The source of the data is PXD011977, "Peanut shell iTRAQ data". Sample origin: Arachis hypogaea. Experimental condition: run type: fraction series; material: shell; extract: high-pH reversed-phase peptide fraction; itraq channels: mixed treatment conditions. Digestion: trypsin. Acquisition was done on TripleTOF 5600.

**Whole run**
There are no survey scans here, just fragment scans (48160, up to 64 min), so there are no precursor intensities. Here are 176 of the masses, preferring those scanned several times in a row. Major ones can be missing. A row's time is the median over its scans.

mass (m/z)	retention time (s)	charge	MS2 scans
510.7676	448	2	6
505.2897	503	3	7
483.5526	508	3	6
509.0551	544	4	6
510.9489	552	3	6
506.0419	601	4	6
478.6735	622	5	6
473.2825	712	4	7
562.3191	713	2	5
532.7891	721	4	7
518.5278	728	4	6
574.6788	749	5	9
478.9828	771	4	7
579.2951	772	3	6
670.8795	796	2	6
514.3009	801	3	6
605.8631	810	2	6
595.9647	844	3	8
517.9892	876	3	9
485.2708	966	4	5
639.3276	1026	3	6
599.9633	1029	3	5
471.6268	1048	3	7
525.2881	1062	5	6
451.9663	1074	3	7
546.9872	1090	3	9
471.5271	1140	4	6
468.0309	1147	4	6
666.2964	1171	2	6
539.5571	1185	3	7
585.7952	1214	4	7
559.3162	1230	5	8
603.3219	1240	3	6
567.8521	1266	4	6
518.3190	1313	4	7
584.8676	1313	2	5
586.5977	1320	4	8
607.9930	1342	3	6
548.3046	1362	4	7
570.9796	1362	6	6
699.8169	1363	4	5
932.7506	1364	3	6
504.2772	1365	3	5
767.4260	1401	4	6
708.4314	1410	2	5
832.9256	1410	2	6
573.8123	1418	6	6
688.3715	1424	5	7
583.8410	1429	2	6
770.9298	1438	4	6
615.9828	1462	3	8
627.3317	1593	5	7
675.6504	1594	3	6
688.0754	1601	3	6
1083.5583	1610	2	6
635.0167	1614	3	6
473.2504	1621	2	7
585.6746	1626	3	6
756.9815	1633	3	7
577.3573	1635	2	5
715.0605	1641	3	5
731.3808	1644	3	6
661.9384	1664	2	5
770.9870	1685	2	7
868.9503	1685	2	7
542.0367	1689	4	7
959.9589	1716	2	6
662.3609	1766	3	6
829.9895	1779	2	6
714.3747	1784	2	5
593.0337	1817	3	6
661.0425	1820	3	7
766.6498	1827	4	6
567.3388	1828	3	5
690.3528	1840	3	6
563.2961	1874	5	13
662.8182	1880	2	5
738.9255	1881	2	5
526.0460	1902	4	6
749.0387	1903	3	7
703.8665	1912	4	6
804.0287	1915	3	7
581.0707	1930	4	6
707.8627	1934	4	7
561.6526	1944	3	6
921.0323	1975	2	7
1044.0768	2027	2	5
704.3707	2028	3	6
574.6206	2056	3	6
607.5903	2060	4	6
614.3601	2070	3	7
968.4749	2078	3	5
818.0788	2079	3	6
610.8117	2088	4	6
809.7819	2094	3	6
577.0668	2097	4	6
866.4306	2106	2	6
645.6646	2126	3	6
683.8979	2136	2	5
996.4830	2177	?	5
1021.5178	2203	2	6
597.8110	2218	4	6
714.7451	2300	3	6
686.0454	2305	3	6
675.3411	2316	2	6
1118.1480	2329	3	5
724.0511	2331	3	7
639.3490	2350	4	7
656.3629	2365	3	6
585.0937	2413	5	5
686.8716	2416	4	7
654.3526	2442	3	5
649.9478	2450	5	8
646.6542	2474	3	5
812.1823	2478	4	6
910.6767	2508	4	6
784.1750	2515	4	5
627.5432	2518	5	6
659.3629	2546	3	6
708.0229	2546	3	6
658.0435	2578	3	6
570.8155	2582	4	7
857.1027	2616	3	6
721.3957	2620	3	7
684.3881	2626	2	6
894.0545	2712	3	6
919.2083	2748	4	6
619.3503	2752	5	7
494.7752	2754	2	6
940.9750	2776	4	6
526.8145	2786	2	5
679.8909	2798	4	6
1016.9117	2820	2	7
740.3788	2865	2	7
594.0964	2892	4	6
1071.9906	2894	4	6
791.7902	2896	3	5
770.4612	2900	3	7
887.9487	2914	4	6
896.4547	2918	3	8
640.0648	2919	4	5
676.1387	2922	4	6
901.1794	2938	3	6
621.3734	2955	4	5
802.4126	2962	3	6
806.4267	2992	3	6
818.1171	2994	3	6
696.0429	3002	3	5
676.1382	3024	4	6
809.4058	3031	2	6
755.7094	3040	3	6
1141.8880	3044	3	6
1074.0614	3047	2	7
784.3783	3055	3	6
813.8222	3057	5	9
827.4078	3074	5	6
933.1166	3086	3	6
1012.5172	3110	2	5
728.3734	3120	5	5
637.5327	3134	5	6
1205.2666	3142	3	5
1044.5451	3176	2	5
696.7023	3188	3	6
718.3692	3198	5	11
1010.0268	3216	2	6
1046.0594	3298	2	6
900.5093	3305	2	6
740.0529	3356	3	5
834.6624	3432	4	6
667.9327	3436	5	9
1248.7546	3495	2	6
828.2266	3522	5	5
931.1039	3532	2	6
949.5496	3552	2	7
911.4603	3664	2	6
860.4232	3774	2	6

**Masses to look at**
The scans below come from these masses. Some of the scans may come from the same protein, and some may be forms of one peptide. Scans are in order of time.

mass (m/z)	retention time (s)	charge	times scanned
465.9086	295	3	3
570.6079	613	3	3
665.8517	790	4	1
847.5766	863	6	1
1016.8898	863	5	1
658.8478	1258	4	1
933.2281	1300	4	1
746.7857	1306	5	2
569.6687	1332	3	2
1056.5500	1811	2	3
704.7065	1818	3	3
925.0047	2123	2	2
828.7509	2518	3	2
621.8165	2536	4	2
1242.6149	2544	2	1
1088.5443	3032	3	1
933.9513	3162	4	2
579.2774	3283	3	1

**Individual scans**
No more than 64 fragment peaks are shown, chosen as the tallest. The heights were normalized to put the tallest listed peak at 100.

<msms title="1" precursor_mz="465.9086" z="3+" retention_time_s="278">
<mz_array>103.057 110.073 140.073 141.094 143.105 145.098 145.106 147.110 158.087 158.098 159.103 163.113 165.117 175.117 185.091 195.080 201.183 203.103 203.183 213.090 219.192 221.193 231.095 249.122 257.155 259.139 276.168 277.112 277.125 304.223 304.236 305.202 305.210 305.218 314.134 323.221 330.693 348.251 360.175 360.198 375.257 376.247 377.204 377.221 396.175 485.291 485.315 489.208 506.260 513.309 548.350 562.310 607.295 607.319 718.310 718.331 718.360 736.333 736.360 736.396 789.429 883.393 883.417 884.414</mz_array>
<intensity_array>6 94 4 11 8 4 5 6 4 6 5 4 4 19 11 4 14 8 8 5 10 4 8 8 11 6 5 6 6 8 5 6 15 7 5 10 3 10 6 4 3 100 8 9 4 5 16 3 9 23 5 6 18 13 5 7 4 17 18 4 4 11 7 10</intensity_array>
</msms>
Sequences that fit:
#1 [iTRAQ8plex]-AHFETETTR: firm
Source protein: a variant or close relative of Tr-type G domain-containing protein (Ahy_A03g010752, A0A445DNE3)
Fragment matches:
immonium H	110.073
y_1	175.117
internal TT-H2O	185.091
internal TT	203.103
b_2 2+	257.155
y_2-NH3	259.139
y_2	276.168
b_3 2+	330.693
a_1	348.251
b_1	376.247
y_3	377.221
a_2	485.315
y_4	506.260
b_2	513.309
y_5	607.295
y_6-H2O	718.331
y_6	736.360
b_4	789.429
y_7	883.417

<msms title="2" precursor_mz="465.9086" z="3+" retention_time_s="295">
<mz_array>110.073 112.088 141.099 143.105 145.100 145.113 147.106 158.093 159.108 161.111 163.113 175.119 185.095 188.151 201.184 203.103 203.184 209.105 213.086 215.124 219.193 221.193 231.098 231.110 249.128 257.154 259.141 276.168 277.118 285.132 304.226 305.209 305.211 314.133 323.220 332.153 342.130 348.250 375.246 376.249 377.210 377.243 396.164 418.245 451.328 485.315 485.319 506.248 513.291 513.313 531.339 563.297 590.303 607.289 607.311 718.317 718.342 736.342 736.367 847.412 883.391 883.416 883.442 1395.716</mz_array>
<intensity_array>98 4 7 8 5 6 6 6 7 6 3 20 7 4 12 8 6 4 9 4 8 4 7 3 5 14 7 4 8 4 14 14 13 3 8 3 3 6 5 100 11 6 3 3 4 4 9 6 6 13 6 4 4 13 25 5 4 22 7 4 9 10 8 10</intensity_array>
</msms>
Same precursor as scan 1 and at about the same time. Recurring here: scan 1's b_1, b_2, b_2 2+, y_1, y_2, y_4, y_6 and y_7.
Sequences that fit:
#1 [iTRAQ8plex]-AHFETETTR: firm
Source protein: a variant or close relative of Tr-type G domain-containing protein (Ahy_A03g010752, A0A445DNE3)
Fragment matches:
immonium H	110.073
immonium R-NH3	112.088
y_1-NH3	158.093
y_1	175.119
internal TT	203.103
internal ET-H2O	213.086
internal ET	231.098
b_2 2+	257.154
y_2-NH3	259.141
y_2	276.168
internal FE	277.118
internal HF	285.132
cleaved tag	305.211
a_1	348.250
b_1	376.249
y_3	377.210
a_2	485.315
y_4	506.248
b_2	513.313
y_5	607.311
y_6-H2O	718.342
y_6	736.342
y_7	883.416
precursor	1395.716

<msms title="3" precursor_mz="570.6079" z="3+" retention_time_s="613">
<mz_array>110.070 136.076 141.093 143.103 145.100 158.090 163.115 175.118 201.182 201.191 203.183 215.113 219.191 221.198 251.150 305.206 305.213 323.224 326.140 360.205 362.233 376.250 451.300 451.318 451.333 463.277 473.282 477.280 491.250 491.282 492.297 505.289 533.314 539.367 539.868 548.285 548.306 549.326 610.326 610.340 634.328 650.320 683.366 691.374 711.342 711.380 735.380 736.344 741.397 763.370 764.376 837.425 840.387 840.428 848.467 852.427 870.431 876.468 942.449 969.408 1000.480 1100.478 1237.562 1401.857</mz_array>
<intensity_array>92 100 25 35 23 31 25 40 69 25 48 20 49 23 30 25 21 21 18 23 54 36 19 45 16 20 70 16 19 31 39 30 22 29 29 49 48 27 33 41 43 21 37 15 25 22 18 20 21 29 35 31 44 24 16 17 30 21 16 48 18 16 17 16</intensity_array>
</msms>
Sequences that fit:
#1 [iTRAQ8plex]-GEGYEEMHLQGR: firm
Source protein: Calcineurin-like phosphoesterase domain-containing protein (Ahy_A02g005594, A0A445E7C4)
Fragment matches:
immonium H	110.070
immonium Y	136.076
y_1-NH3	158.090
y_1	175.118
y_2-NH3	215.113
cleaved tag	305.213
y_3	360.205
b_1	362.233
a_2	463.277
y_4	473.282
b_2	491.282
b_3	548.306
y_5	610.340
b_4	711.380
y_6	741.397
y_7-H2O	852.427
y_7	870.431
b_7	1100.478
b_8	1237.562

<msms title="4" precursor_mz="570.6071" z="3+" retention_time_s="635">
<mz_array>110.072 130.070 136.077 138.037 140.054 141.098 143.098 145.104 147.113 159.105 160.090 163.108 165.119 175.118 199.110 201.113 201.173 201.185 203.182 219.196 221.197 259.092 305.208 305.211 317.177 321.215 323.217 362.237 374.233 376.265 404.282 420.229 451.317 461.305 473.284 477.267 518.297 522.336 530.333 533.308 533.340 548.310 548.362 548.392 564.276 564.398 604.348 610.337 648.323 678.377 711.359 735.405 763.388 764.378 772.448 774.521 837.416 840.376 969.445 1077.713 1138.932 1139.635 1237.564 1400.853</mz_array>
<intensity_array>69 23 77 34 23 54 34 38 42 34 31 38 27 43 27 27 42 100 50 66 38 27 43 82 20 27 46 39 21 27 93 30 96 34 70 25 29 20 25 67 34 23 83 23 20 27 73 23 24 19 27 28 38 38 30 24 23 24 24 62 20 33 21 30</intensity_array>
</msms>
Same precursor as scan 3 and at about the same time. Recurring here: that scan's b_1, b_8, y_1, y_4 and y_5.
Sequences that fit:
#1 [iTRAQ8plex]-GEGYEEMHLQGR: firm
Source protein: Calcineurin-like phosphoesterase domain-containing protein (Ahy_A02g005594, A0A445E7C4)
Fragment matches:
immonium H	110.072
immonium Y	136.077
y_1	175.118
cleaved tag	305.211
b_1	362.237
y_4	473.284
y_5	610.337
b_4	711.359
b_6	969.445
b_8	1237.564

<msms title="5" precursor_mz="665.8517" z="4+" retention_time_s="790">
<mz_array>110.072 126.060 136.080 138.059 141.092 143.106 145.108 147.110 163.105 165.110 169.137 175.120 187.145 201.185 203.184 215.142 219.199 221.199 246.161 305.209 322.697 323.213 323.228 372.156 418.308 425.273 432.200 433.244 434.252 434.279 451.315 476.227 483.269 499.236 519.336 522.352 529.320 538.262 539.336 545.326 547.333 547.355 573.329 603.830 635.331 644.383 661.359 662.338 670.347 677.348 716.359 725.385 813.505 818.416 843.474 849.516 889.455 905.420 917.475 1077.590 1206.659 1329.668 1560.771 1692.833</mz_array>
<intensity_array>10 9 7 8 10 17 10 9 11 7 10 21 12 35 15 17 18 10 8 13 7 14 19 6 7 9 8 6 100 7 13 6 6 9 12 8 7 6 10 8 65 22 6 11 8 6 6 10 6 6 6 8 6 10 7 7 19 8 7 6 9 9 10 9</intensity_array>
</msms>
Sequences that fit:
#1 [iTRAQ8plex]-EIPPVQDQQDELDNQK[iTRAQ8plex]R: firm
Source protein: Tr-type G domain-containing protein (Ahy_A03g010752, A0A445DNE3)
Fragment matches:
y_1	175.120
cleaved tag	305.209
b_1	434.252
a_2	519.336
b_2-H2O	529.320
b_2	547.333
y_7 2+	603.830
b_3	644.383
y_8 2+	661.359
y_9 2+	725.385
y_4	849.516
y_7	1206.659
y_10-NH3	1560.771
y_11	1692.833

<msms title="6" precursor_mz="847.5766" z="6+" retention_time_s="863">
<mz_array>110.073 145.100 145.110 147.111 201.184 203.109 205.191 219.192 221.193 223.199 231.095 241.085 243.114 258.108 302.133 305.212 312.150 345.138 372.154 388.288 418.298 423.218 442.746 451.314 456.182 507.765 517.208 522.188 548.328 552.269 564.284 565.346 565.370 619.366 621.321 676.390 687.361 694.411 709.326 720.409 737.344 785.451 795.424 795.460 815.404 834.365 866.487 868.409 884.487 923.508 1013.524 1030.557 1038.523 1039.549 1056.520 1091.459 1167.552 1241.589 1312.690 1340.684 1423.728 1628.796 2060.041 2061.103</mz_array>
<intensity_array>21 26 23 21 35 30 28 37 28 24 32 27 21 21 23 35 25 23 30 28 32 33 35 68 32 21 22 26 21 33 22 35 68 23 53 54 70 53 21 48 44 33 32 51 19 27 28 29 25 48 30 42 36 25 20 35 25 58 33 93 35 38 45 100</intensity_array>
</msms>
Sequences that fit:
#1 [iTRAQ8plex]-IGNSHAEGGNVTADK[iTRAQ8plex]PPVEEGQNQEMVTEASQEN[Deamidated]GATENK[iTRAQ8plex]: good
Source protein: MBD domain-containing protein (Ahy_A07g037392, A0A445CIM7)
Fragment matches:
immonium H	110.073
internal TE	231.095
internal QE	258.108
internal TEA	302.133
cleaved tag	305.212
internal SQE	345.138
internal NQE	372.154
b_1	418.298
b_6 2+	442.746
y_1	451.314
y_2-NH3	548.328
internal PPVEE	552.269
b_9 2+	564.284
y_2	565.370
internal ADK[iTRAQ8plex]	619.366
b_10 2+	621.321
b_4	676.390
b_15 3+	687.361
y_3	694.411
y_4	795.460
y_5	866.487
b_6	884.487
y_6	923.508
b_7	1013.524
b_15 2+	1030.557
y_7	1038.523
b_25 3+	1056.520
a_11	1312.690
b_11	1340.684
b_12-H2O	1423.728

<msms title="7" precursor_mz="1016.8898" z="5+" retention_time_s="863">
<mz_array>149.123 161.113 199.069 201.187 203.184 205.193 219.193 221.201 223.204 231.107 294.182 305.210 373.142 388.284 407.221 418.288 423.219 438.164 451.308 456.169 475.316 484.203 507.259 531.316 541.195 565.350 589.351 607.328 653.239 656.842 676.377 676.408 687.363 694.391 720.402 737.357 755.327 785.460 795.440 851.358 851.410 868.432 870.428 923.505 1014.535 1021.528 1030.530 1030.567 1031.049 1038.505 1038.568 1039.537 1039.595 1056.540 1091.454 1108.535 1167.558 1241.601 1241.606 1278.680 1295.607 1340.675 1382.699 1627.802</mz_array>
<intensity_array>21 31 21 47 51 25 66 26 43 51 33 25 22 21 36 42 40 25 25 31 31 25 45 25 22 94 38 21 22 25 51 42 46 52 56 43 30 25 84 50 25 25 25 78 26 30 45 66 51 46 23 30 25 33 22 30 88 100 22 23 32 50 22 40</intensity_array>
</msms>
The same neutral mass as scan 6, in a different charge state and at about the same time. Shared peaks include scan 6's b_1, b_4, b_11, b_15 2+, b_15 3+, b_25 3+, y_1 and y_6.
Sequences that fit:
#1 [iTRAQ8plex]-IGNSHAEGGNVTADK[iTRAQ8plex]PPVEEGQNQEMVTEASQEN[Deamidated]GATENK[iTRAQ8plex]: good
Source protein: MBD domain-containing protein (Ahy_A07g037392, A0A445CIM7)
Fragment matches:
cleaved tag	305.210
b_5 2+	407.221
b_1	418.288
internal PPVE	423.219
y_1	451.308
b_2	475.316
b_7 2+	507.259
y_2	565.350
b_3	589.351
b_4	676.377
b_15 3+	687.363
y_3	694.391
y_4	795.440
y_6	923.505
y_7-NH3	1021.528
b_15 2+	1030.567
b_25 3+	1056.540
y_8	1167.558
b_10	1241.606
y_9	1295.607
b_11	1340.675
b_14	1627.802

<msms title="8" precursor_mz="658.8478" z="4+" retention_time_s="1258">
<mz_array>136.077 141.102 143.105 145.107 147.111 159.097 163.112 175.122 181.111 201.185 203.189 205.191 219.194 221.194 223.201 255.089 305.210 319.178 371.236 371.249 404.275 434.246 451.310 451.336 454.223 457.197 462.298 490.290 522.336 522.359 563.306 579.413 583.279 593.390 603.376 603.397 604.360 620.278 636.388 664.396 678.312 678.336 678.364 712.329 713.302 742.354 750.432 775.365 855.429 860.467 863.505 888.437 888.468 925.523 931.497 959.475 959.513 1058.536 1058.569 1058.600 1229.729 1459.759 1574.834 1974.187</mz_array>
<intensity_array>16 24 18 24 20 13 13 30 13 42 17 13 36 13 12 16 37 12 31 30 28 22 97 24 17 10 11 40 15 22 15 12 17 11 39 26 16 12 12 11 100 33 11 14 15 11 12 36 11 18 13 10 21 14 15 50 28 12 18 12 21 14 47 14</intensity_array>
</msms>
Sequences that fit:
#1 [iTRAQ8plex]-EEDPIAVPPTSAEEINNAK[iTRAQ8plex]: firm
Source protein: MBD domain-containing protein (Ahy_A07g037392, A0A445CIM7)
Fragment matches:
y_1	451.310
y_2	522.359
b_2	563.306
y_3	636.388
b_3	678.336
y_4	750.432
b_4	775.365
a_5	860.467
b_5	888.468
b_6	959.513
b_7	1058.569
y_11-H2O	1459.759
y_12	1574.834

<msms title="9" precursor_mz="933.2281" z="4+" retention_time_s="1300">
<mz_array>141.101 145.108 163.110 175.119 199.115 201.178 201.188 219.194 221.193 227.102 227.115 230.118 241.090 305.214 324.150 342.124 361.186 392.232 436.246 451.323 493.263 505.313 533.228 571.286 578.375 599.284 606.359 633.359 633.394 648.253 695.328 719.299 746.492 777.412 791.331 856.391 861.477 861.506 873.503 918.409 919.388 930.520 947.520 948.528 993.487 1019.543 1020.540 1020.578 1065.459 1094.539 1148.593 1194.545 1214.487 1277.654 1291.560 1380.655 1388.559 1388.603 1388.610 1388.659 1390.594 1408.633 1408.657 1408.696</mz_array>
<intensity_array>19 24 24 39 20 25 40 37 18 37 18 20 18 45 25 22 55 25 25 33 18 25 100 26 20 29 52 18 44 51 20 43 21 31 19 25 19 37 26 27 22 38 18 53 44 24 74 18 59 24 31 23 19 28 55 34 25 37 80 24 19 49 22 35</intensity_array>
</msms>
Sequences that fit:
#1 [iTRAQ8plex]-SLQLDSAEETN[Deamidated]GSVTPEDVK[iTRAQ8plex]PEEVDK[iTRAQ8plex]: fair
#2 [iTRAQ8plex]-SLQLDSAEETNGSVTPEDVK[iTRAQ8plex]PEEVDK[iTRAQ8plex] with an M+1 precursor: speculative
Source protein: a variant or close relative of Tr-type G domain-containing protein (Ahy_A03g010752, A0A445DNE3)
Fragment matches (best match):
cleaved tag	305.214
y_1	451.323
b_3	633.394
b_5	861.506
b_6-H2O	930.520
b_6	948.528
y_6	1020.540
b_8	1148.593
b_9	1277.654

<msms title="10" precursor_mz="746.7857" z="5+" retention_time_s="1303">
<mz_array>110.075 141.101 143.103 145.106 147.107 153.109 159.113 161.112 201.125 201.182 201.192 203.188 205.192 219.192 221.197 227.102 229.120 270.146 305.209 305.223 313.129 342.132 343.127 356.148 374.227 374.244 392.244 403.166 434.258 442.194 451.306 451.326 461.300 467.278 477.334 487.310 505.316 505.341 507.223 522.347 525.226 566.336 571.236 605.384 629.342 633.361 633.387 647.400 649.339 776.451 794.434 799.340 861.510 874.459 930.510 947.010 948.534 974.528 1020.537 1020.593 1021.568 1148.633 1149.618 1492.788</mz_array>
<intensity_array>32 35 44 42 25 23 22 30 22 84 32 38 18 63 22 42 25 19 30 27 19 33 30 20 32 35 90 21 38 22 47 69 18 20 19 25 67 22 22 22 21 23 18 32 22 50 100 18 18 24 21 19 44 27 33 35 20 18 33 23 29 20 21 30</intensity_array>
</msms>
Sequences that fit:
#1 [iTRAQ8plex]-SLQLDSAEETN[Deamidated]GSVTPEDVK[iTRAQ8plex]PEEVDK[iTRAQ8plex]: tentative
#2 [iTRAQ8plex]-SLQLDSAEETNGSVTPEDVK[iTRAQ8plex]PEEVDK[iTRAQ8plex] with an M+1 precursor: speculative
Source protein: a variant or close relative of Tr-type G domain-containing protein (Ahy_A03g010752, A0A445DNE3)
Fragment matches (best match):
internal PED	342.132
b_1	392.244
y_1	451.326
a_2	477.334
b_2-H2O	487.310
y_2	566.336
a_3	605.384
b_3	633.387
y_3-H2O	647.400
y_8 2+	776.451
b_5	861.510
b_6-H2O	930.510
y_11 2+	947.010
b_6	948.534
y_6	1020.537
b_8	1148.633

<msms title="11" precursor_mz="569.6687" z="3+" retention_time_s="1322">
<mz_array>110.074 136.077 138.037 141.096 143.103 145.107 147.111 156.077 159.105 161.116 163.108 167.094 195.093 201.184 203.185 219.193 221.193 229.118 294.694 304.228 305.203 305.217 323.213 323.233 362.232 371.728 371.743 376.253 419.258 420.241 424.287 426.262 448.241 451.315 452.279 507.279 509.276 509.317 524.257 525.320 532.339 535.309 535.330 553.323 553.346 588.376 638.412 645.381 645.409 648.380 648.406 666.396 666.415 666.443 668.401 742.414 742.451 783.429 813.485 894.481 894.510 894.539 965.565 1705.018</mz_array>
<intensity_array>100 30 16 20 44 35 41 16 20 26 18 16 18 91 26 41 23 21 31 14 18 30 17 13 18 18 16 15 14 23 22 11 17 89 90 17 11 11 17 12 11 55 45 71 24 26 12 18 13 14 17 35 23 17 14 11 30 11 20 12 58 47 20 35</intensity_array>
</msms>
Sequences that fit:
#1 [iTRAQ8plex]-FTILDAPGHK[iTRAQ8plex]: firm
Source protein: Tr-type G domain-containing protein (Ahy_A03g010752, A0A445DNE3)
Fragment matches:
immonium H	110.074
y_2 2+	294.694
y_4 2+	371.728
a_1	424.287
y_1	451.315
b_1	452.279
b_2-H2O	535.309
b_2	553.323
y_2	588.376
a_3	638.412
y_3	645.409
b_3-H2O	648.406
b_3	666.415
y_4	742.451
y_5	813.485
b_5	894.510
b_6	965.565

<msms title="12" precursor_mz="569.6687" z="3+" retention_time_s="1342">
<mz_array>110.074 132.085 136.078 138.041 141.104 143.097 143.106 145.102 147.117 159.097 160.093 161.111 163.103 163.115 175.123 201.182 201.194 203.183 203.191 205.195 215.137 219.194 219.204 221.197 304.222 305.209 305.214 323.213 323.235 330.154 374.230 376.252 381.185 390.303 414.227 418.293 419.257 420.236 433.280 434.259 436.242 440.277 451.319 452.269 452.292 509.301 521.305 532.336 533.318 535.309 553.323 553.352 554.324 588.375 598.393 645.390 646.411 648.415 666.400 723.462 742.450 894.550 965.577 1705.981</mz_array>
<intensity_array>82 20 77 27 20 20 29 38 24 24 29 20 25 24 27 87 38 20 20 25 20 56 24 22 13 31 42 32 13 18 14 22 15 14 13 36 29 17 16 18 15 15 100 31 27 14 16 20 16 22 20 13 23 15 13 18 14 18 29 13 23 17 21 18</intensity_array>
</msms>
The same precursor as scan 11 and at about the same time. Recurring here: scan 11's b_2, b_3, b_6, y_1, y_2 and y_4.
Sequences that fit:
#1 [iTRAQ8plex]-FTILDAPGHK[iTRAQ8plex]: firm
Source protein: Tr-type G domain-containing protein (Ahy_A03g010752, A0A445DNE3)
Fragment matches:
cleaved tag	305.214
y_1	451.319
y_7 2+	521.305
b_2-H2O	535.309
b_2	553.323
y_2	588.375
y_3	645.390
b_3-H2O	648.415
b_3	666.400
y_4	742.450
b_6	965.577

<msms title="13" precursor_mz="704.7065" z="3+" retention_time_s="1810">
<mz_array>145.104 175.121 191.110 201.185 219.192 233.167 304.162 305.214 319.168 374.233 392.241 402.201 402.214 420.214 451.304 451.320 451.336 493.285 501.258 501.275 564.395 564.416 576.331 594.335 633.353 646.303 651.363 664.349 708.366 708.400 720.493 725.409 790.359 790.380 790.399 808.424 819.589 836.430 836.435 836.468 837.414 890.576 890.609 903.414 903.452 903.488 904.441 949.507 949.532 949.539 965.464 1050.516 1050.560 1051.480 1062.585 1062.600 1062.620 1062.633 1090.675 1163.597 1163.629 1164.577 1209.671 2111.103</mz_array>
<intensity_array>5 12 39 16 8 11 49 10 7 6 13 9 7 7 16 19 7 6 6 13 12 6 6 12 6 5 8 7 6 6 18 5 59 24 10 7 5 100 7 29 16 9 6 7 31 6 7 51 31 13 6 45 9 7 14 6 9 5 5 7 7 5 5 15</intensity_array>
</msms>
Sequences that fit:
#1 [iTRAQ8plex]-STTGGQILFLSGQVDER: firm
Source protein: Tr-type G domain-containing protein (Ahy_A03g010752, A0A445DNE3)
Fragment matches:
y_1	175.121
y_2	304.162
b_1	392.241
b_2	493.285
b_3-H2O	576.331
b_3	594.335
b_4-H2O	633.353
y_5	646.303
b_4	651.363
b_5	708.366
y_7	790.359
b_6	836.435
y_8	903.452
b_7	949.532
y_9	1050.516
b_8	1062.600
y_10	1163.597
b_9	1209.671

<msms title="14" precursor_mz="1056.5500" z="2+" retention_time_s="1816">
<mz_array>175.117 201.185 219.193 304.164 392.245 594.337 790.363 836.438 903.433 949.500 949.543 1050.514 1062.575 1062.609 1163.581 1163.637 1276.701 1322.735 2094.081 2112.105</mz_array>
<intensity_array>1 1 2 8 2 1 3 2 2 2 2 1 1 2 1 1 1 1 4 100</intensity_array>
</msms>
The same neutral mass as scan 13, at another charge and at about the same time. The peaks in common include scan 13's b_3, b_6, b_7, b_8, y_1, y_2, y_7 and y_9.
Sequences that fit:
#1 [iTRAQ8plex]-STTGGQILFLSGQVDER: firm
Source protein: Tr-type G domain-containing protein (Ahy_A03g010752, A0A445DNE3)
Fragment matches:
y_1	175.117
y_2	304.164
b_1	392.245
b_3	594.337
y_7	790.363
b_6	836.438
b_7	949.543
y_9	1050.514
b_8	1062.609
y_11	1276.701

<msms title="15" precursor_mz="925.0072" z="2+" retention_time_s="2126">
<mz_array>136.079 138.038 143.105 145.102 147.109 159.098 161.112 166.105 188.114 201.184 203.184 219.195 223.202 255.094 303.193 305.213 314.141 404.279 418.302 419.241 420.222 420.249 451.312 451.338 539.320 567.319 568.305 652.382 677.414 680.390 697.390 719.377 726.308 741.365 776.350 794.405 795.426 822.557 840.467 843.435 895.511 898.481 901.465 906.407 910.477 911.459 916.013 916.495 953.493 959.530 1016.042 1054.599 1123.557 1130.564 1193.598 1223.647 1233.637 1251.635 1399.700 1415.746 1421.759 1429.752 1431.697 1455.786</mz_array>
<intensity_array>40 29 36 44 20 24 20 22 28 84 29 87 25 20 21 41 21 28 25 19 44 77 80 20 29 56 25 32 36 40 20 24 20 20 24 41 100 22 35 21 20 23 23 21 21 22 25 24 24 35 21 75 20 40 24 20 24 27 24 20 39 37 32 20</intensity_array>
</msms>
Sequences that fit:
#1 [iTRAQ8plex]-DFLDGTGLQFK[iTRAQ8plex]: good
Source protein: Uncharacterized protein (Ahy_A07g036323, A0A445CFV6)
Fragment matches:
cleaved tag	305.213
y_1	451.312
a_2	539.320
b_2	567.319
b_3	680.390
b_4	795.426
precursor-H2O 2+	916.013
precursor-NH3 2+	916.495
b_6	953.493
y_7	1054.599
a_9	1223.647
b_9-H2O	1233.637
b_9	1251.635

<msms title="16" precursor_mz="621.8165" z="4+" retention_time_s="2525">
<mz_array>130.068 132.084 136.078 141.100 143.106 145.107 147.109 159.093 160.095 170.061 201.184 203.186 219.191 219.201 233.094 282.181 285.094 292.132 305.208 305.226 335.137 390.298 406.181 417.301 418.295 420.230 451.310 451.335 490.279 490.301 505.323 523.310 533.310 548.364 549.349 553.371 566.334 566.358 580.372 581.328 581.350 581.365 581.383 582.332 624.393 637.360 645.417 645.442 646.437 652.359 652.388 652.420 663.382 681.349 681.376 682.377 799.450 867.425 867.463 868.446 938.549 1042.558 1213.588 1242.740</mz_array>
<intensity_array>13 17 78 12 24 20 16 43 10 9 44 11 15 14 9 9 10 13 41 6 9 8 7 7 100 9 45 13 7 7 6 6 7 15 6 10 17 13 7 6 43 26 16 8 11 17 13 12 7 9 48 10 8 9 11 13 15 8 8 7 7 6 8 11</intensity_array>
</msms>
Sequences that fit:
#1 [iTRAQ8plex]-IYAFNEGNYQLWDDK[iTRAQ8plex]: firm
Source protein: fructose-bisphosphatase (Ahy_A04g019694, A0A445DGE4)
Fragment matches:
immonium Y	136.078
immonium W	159.093
immonium W M+1	160.095
a_1	390.298
b_1	418.295
y_1	451.310
a_2	553.371
y_2	566.334
b_2	581.365
a_3	624.393
b_3	652.388
y_3	681.376
b_4	799.450
y_4	867.463
b_6	1042.558

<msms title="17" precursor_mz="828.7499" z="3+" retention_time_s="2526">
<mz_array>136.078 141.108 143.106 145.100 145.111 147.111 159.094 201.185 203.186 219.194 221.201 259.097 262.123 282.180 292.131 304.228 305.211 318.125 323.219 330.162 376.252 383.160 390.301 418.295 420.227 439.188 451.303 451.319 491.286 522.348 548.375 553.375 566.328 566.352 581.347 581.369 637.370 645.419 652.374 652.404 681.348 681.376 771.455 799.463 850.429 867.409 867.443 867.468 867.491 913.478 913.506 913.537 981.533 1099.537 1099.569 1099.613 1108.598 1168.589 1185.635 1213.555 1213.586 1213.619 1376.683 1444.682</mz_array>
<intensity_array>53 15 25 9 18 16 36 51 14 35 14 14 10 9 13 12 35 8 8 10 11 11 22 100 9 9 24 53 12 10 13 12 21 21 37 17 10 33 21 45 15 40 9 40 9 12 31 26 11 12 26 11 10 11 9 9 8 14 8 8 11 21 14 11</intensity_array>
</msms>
Same neutral mass as scan 16, at another charge and at about the same time. The peaks in common include scan 16's b_1, b_2, b_3, b_4, y_1, y_3 and y_4.
Sequences that fit:
#1 [iTRAQ8plex]-IYAFNEGNYQLWDDK[iTRAQ8plex]: firm
Source protein: fructose-bisphosphatase (Ahy_A04g019694, A0A445DGE4)
Fragment matches:
immonium Y	136.078
immonium W	159.094
internal YQ	292.131
cleaved tag	305.211
a_1	390.301
b_1	418.295
y_1	451.319
a_2	553.375
y_2	566.352
b_2	581.369
b_3	652.404
y_3	681.376
b_4	799.463
y_4-NH3	850.429
y_4	867.443
b_5	913.506
b_7	1099.569
y_6	1108.598
b_8	1213.619
b_9	1376.683

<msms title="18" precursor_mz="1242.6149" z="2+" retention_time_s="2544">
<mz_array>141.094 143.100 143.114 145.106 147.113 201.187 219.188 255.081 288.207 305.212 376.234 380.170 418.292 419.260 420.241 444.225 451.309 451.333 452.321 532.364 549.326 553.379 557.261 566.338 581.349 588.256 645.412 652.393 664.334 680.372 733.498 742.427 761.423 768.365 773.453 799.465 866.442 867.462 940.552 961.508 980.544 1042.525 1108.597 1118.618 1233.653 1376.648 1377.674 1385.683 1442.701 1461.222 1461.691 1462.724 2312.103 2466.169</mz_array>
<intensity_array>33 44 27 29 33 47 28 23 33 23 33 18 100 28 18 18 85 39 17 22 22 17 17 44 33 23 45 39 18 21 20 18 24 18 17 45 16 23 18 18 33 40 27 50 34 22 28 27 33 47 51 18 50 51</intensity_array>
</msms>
The same neutral mass as scan 17, at another charge and at about the same time. Recurring here: scan 17's b_1, b_3, b_4, y_1, y_2, y_4 and y_6.
Sequences that fit:
#1 [iTRAQ8plex]-IYAFNEGNYQLWDDK[iTRAQ8plex]: firm
Source protein: fructose-bisphosphatase (Ahy_A04g019694, A0A445DGE4)
Fragment matches:
cleaved tag	305.212
b_1	418.292
y_1	451.309
y_2-NH3	549.326
y_2	566.338
b_2	581.349
b_3	652.393
y_3-NH3	664.334
b_4	799.465
y_4	867.462
y_5	980.544
b_6	1042.525
y_6	1108.597
precursor-H2O 2+	1233.653
b_9	1376.648
y_8	1385.683
y_9	1442.701

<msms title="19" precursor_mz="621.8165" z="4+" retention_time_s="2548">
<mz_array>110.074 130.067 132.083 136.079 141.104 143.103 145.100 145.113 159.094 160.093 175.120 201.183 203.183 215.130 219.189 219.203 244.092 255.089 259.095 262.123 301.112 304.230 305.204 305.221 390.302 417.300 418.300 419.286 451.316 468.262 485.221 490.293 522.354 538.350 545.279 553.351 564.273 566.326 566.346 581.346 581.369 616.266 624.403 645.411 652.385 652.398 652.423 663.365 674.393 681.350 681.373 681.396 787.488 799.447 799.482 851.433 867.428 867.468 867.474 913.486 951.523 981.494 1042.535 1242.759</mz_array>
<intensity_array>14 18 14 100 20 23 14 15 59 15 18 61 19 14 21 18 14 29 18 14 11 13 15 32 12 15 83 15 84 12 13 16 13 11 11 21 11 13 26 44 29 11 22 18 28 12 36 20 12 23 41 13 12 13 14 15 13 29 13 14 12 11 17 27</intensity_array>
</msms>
The same precursor as scan 16 and at about the same time. Shared peaks include scan 16's b_1, b_2, b_3, b_6, y_1, y_2, y_3 and y_4.
Sequences that fit:
#1 [iTRAQ8plex]-IYAFNEGNYQLWDDK[iTRAQ8plex]: firm
Source protein: fructose-bisphosphatase (Ahy_A04g019694, A0A445DGE4)
Fragment matches:
immonium W	159.094
internal NEG	301.112
a_1	390.302
b_1	418.300
y_1	451.316
y_2	566.346
b_2	581.369
a_3	624.403
b_3	652.398
y_3-H2O	663.365
y_3	681.373
y_4	867.468
b_6	1042.535

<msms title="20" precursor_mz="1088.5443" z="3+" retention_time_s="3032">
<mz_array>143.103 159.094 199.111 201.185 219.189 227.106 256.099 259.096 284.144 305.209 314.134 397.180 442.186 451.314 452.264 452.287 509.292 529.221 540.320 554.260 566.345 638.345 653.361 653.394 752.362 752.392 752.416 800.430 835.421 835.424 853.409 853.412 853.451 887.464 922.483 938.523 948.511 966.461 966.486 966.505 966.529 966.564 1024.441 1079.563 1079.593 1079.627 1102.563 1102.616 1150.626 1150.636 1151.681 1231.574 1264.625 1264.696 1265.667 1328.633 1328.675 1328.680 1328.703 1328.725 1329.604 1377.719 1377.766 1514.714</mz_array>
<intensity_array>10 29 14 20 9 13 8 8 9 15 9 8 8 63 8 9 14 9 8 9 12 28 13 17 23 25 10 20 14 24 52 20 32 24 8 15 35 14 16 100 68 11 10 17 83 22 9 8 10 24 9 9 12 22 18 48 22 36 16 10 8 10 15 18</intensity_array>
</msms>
Sequences that fit:
#1 [iTRAQ8plex]-FGENTIIANIDTGVWPESQSFSDK[iTRAQ8plex]: firm
Source protein: a variant or close relative of Subtilisin-like protease (Ahy_A04g017856, A0A445DCC1)
Fragment matches:
immonium W	159.094
internal PES	314.134
y_1	451.314
b_1	452.287
y_2	566.345
b_3	638.345
b_4	752.392
y_4	800.430
b_5-H2O	835.424
b_5	853.451
y_5	887.464
a_6	938.523
b_6-H2O	948.511
b_6	966.529
b_7	1079.593
y_7	1102.563
b_8	1150.636
b_9	1264.696
y_9	1328.675
b_10	1377.766
y_10	1514.714

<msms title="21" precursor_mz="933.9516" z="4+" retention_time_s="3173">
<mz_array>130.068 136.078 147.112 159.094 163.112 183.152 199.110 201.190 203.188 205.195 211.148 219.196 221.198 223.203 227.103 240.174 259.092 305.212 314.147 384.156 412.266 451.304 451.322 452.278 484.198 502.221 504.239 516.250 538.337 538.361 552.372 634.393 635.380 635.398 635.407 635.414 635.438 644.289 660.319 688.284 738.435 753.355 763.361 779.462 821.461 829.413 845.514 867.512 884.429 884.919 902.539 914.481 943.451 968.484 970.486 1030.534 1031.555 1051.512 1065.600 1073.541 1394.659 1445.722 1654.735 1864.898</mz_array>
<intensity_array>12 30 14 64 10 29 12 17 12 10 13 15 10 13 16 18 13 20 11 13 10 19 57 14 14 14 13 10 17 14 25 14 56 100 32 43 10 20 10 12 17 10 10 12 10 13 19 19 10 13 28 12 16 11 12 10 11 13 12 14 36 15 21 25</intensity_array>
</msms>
Sequences that fit:
#1 FGENTIIANIDTGVWPESTSFDDTGYGPIPSK[iTRAQ8plex]: tentative
Source protein: a variant or close relative of Subtilisin-like protease (Ahy_A04g017856, A0A445DCC1), if the peptide is right
Fragment matches:
immonium Y	136.078
immonium W	159.094
cleaved tag	305.212
y_1	451.322
y_3	635.407
b_8-NH3	829.413
b_9-NH3	943.451
y_17 2+	1051.512
b_10	1073.541
b_14	1445.722

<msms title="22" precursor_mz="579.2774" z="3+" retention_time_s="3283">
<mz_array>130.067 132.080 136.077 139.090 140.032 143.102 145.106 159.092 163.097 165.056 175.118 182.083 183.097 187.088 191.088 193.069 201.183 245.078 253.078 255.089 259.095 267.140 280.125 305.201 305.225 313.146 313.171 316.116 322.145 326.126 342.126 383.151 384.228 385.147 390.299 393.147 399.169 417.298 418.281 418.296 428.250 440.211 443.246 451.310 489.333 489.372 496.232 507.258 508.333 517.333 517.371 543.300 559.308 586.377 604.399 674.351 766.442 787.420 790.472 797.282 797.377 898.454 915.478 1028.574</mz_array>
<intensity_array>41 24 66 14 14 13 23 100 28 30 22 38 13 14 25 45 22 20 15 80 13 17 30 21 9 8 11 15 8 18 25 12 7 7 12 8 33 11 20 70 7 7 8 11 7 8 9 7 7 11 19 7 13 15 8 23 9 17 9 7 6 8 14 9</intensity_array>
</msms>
Sequences that fit: unassigned

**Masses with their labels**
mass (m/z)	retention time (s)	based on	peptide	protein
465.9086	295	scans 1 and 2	[iTRAQ8plex]-AHFETETTR	a variant or close relative of Tr-type G domain-containing protein (A0A445DNE3)
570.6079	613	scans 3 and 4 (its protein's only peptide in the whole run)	[iTRAQ8plex]-GEGYEEMHLQGR	Calcineurin-like phosphoesterase domain-containing protein (A0A445E7C4) (rests on one peptide)
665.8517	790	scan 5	[iTRAQ8plex]-EIPPVQDQQDELDNQK[iTRAQ8plex]R	Tr-type G domain-containing protein (A0A445DNE3)
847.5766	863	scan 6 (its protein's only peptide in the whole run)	[iTRAQ8plex]-IGNSHAEGGNVTADK[iTRAQ8plex]PPVEEGQNQEMVTEASQEN[Deamidated]GATENK[iTRAQ8plex]	MBD domain-containing protein (A0A445CIM7) (rests on one peptide)
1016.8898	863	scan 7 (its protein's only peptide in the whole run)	[iTRAQ8plex]-IGNSHAEGGNVTADK[iTRAQ8plex]PPVEEGQNQEMVTEASQEN[Deamidated]GATENK[iTRAQ8plex]	MBD domain-containing protein (A0A445CIM7) (rests on one peptide)
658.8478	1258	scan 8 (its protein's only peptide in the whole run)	[iTRAQ8plex]-EEDPIAVPPTSAEEINNAK[iTRAQ8plex]	MBD domain-containing protein (A0A445CIM7) (rests on one peptide)
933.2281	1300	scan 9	[iTRAQ8plex]-SLQLDSAEETN[Deamidated]GSVTPEDVK[iTRAQ8plex]PEEVDK[iTRAQ8plex] (uncertain)	a variant or close relative of Tr-type G domain-containing protein (A0A445DNE3)
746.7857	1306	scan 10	[iTRAQ8plex]-SLQLDSAEETN[Deamidated]GSVTPEDVK[iTRAQ8plex]PEEVDK[iTRAQ8plex] (uncertain)	a variant or close relative of Tr-type G domain-containing protein (A0A445DNE3)
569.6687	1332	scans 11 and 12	[iTRAQ8plex]-FTILDAPGHK[iTRAQ8plex]	Tr-type G domain-containing protein (A0A445DNE3)
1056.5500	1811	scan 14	[iTRAQ8plex]-STTGGQILFLSGQVDER	Tr-type G domain-containing protein (A0A445DNE3)
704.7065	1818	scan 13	[iTRAQ8plex]-STTGGQILFLSGQVDER	Tr-type G domain-containing protein (A0A445DNE3)
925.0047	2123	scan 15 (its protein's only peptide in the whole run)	[iTRAQ8plex]-DFLDGTGLQFK[iTRAQ8plex]	Uncharacterized protein (A0A445CFV6) (rests on one peptide)
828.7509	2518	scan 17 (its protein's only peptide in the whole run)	[iTRAQ8plex]-IYAFNEGNYQLWDDK[iTRAQ8plex]	fructose-bisphosphatase (A0A445DGE4) (rests on one peptide)
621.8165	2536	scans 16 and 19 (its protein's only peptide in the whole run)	[iTRAQ8plex]-IYAFNEGNYQLWDDK[iTRAQ8plex]	fructose-bisphosphatase (A0A445DGE4) (rests on one peptide)
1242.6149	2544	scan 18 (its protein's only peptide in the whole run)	[iTRAQ8plex]-IYAFNEGNYQLWDDK[iTRAQ8plex]	fructose-bisphosphatase (A0A445DGE4) (rests on one peptide)
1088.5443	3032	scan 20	[iTRAQ8plex]-FGENTIIANIDTGVWPESQSFSDK[iTRAQ8plex]	a variant or close relative of Subtilisin-like protease (A0A445DCC1)
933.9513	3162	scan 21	FGENTIIANIDTGVWPESTSFDDTGYGPIPSK[iTRAQ8plex] (uncertain)	a variant or close relative of Subtilisin-like protease (A0A445DCC1), if the peptide is right
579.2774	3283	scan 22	unassigned	-

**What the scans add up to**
- Scans 1, 2, 5, 9, 10, 11, 12, 13 and 14: 5 peptides of Tr-type G domain-containing protein (Ahy_A03g010752, A0A445DNE3) or of its close relatives.
- Scans 6, 7 and 8: 2 peptides of MBD domain-containing protein (Ahy_A07g037392, A0A445CIM7). These scans cover residues 240-279 and 297-315 of its 352 residues.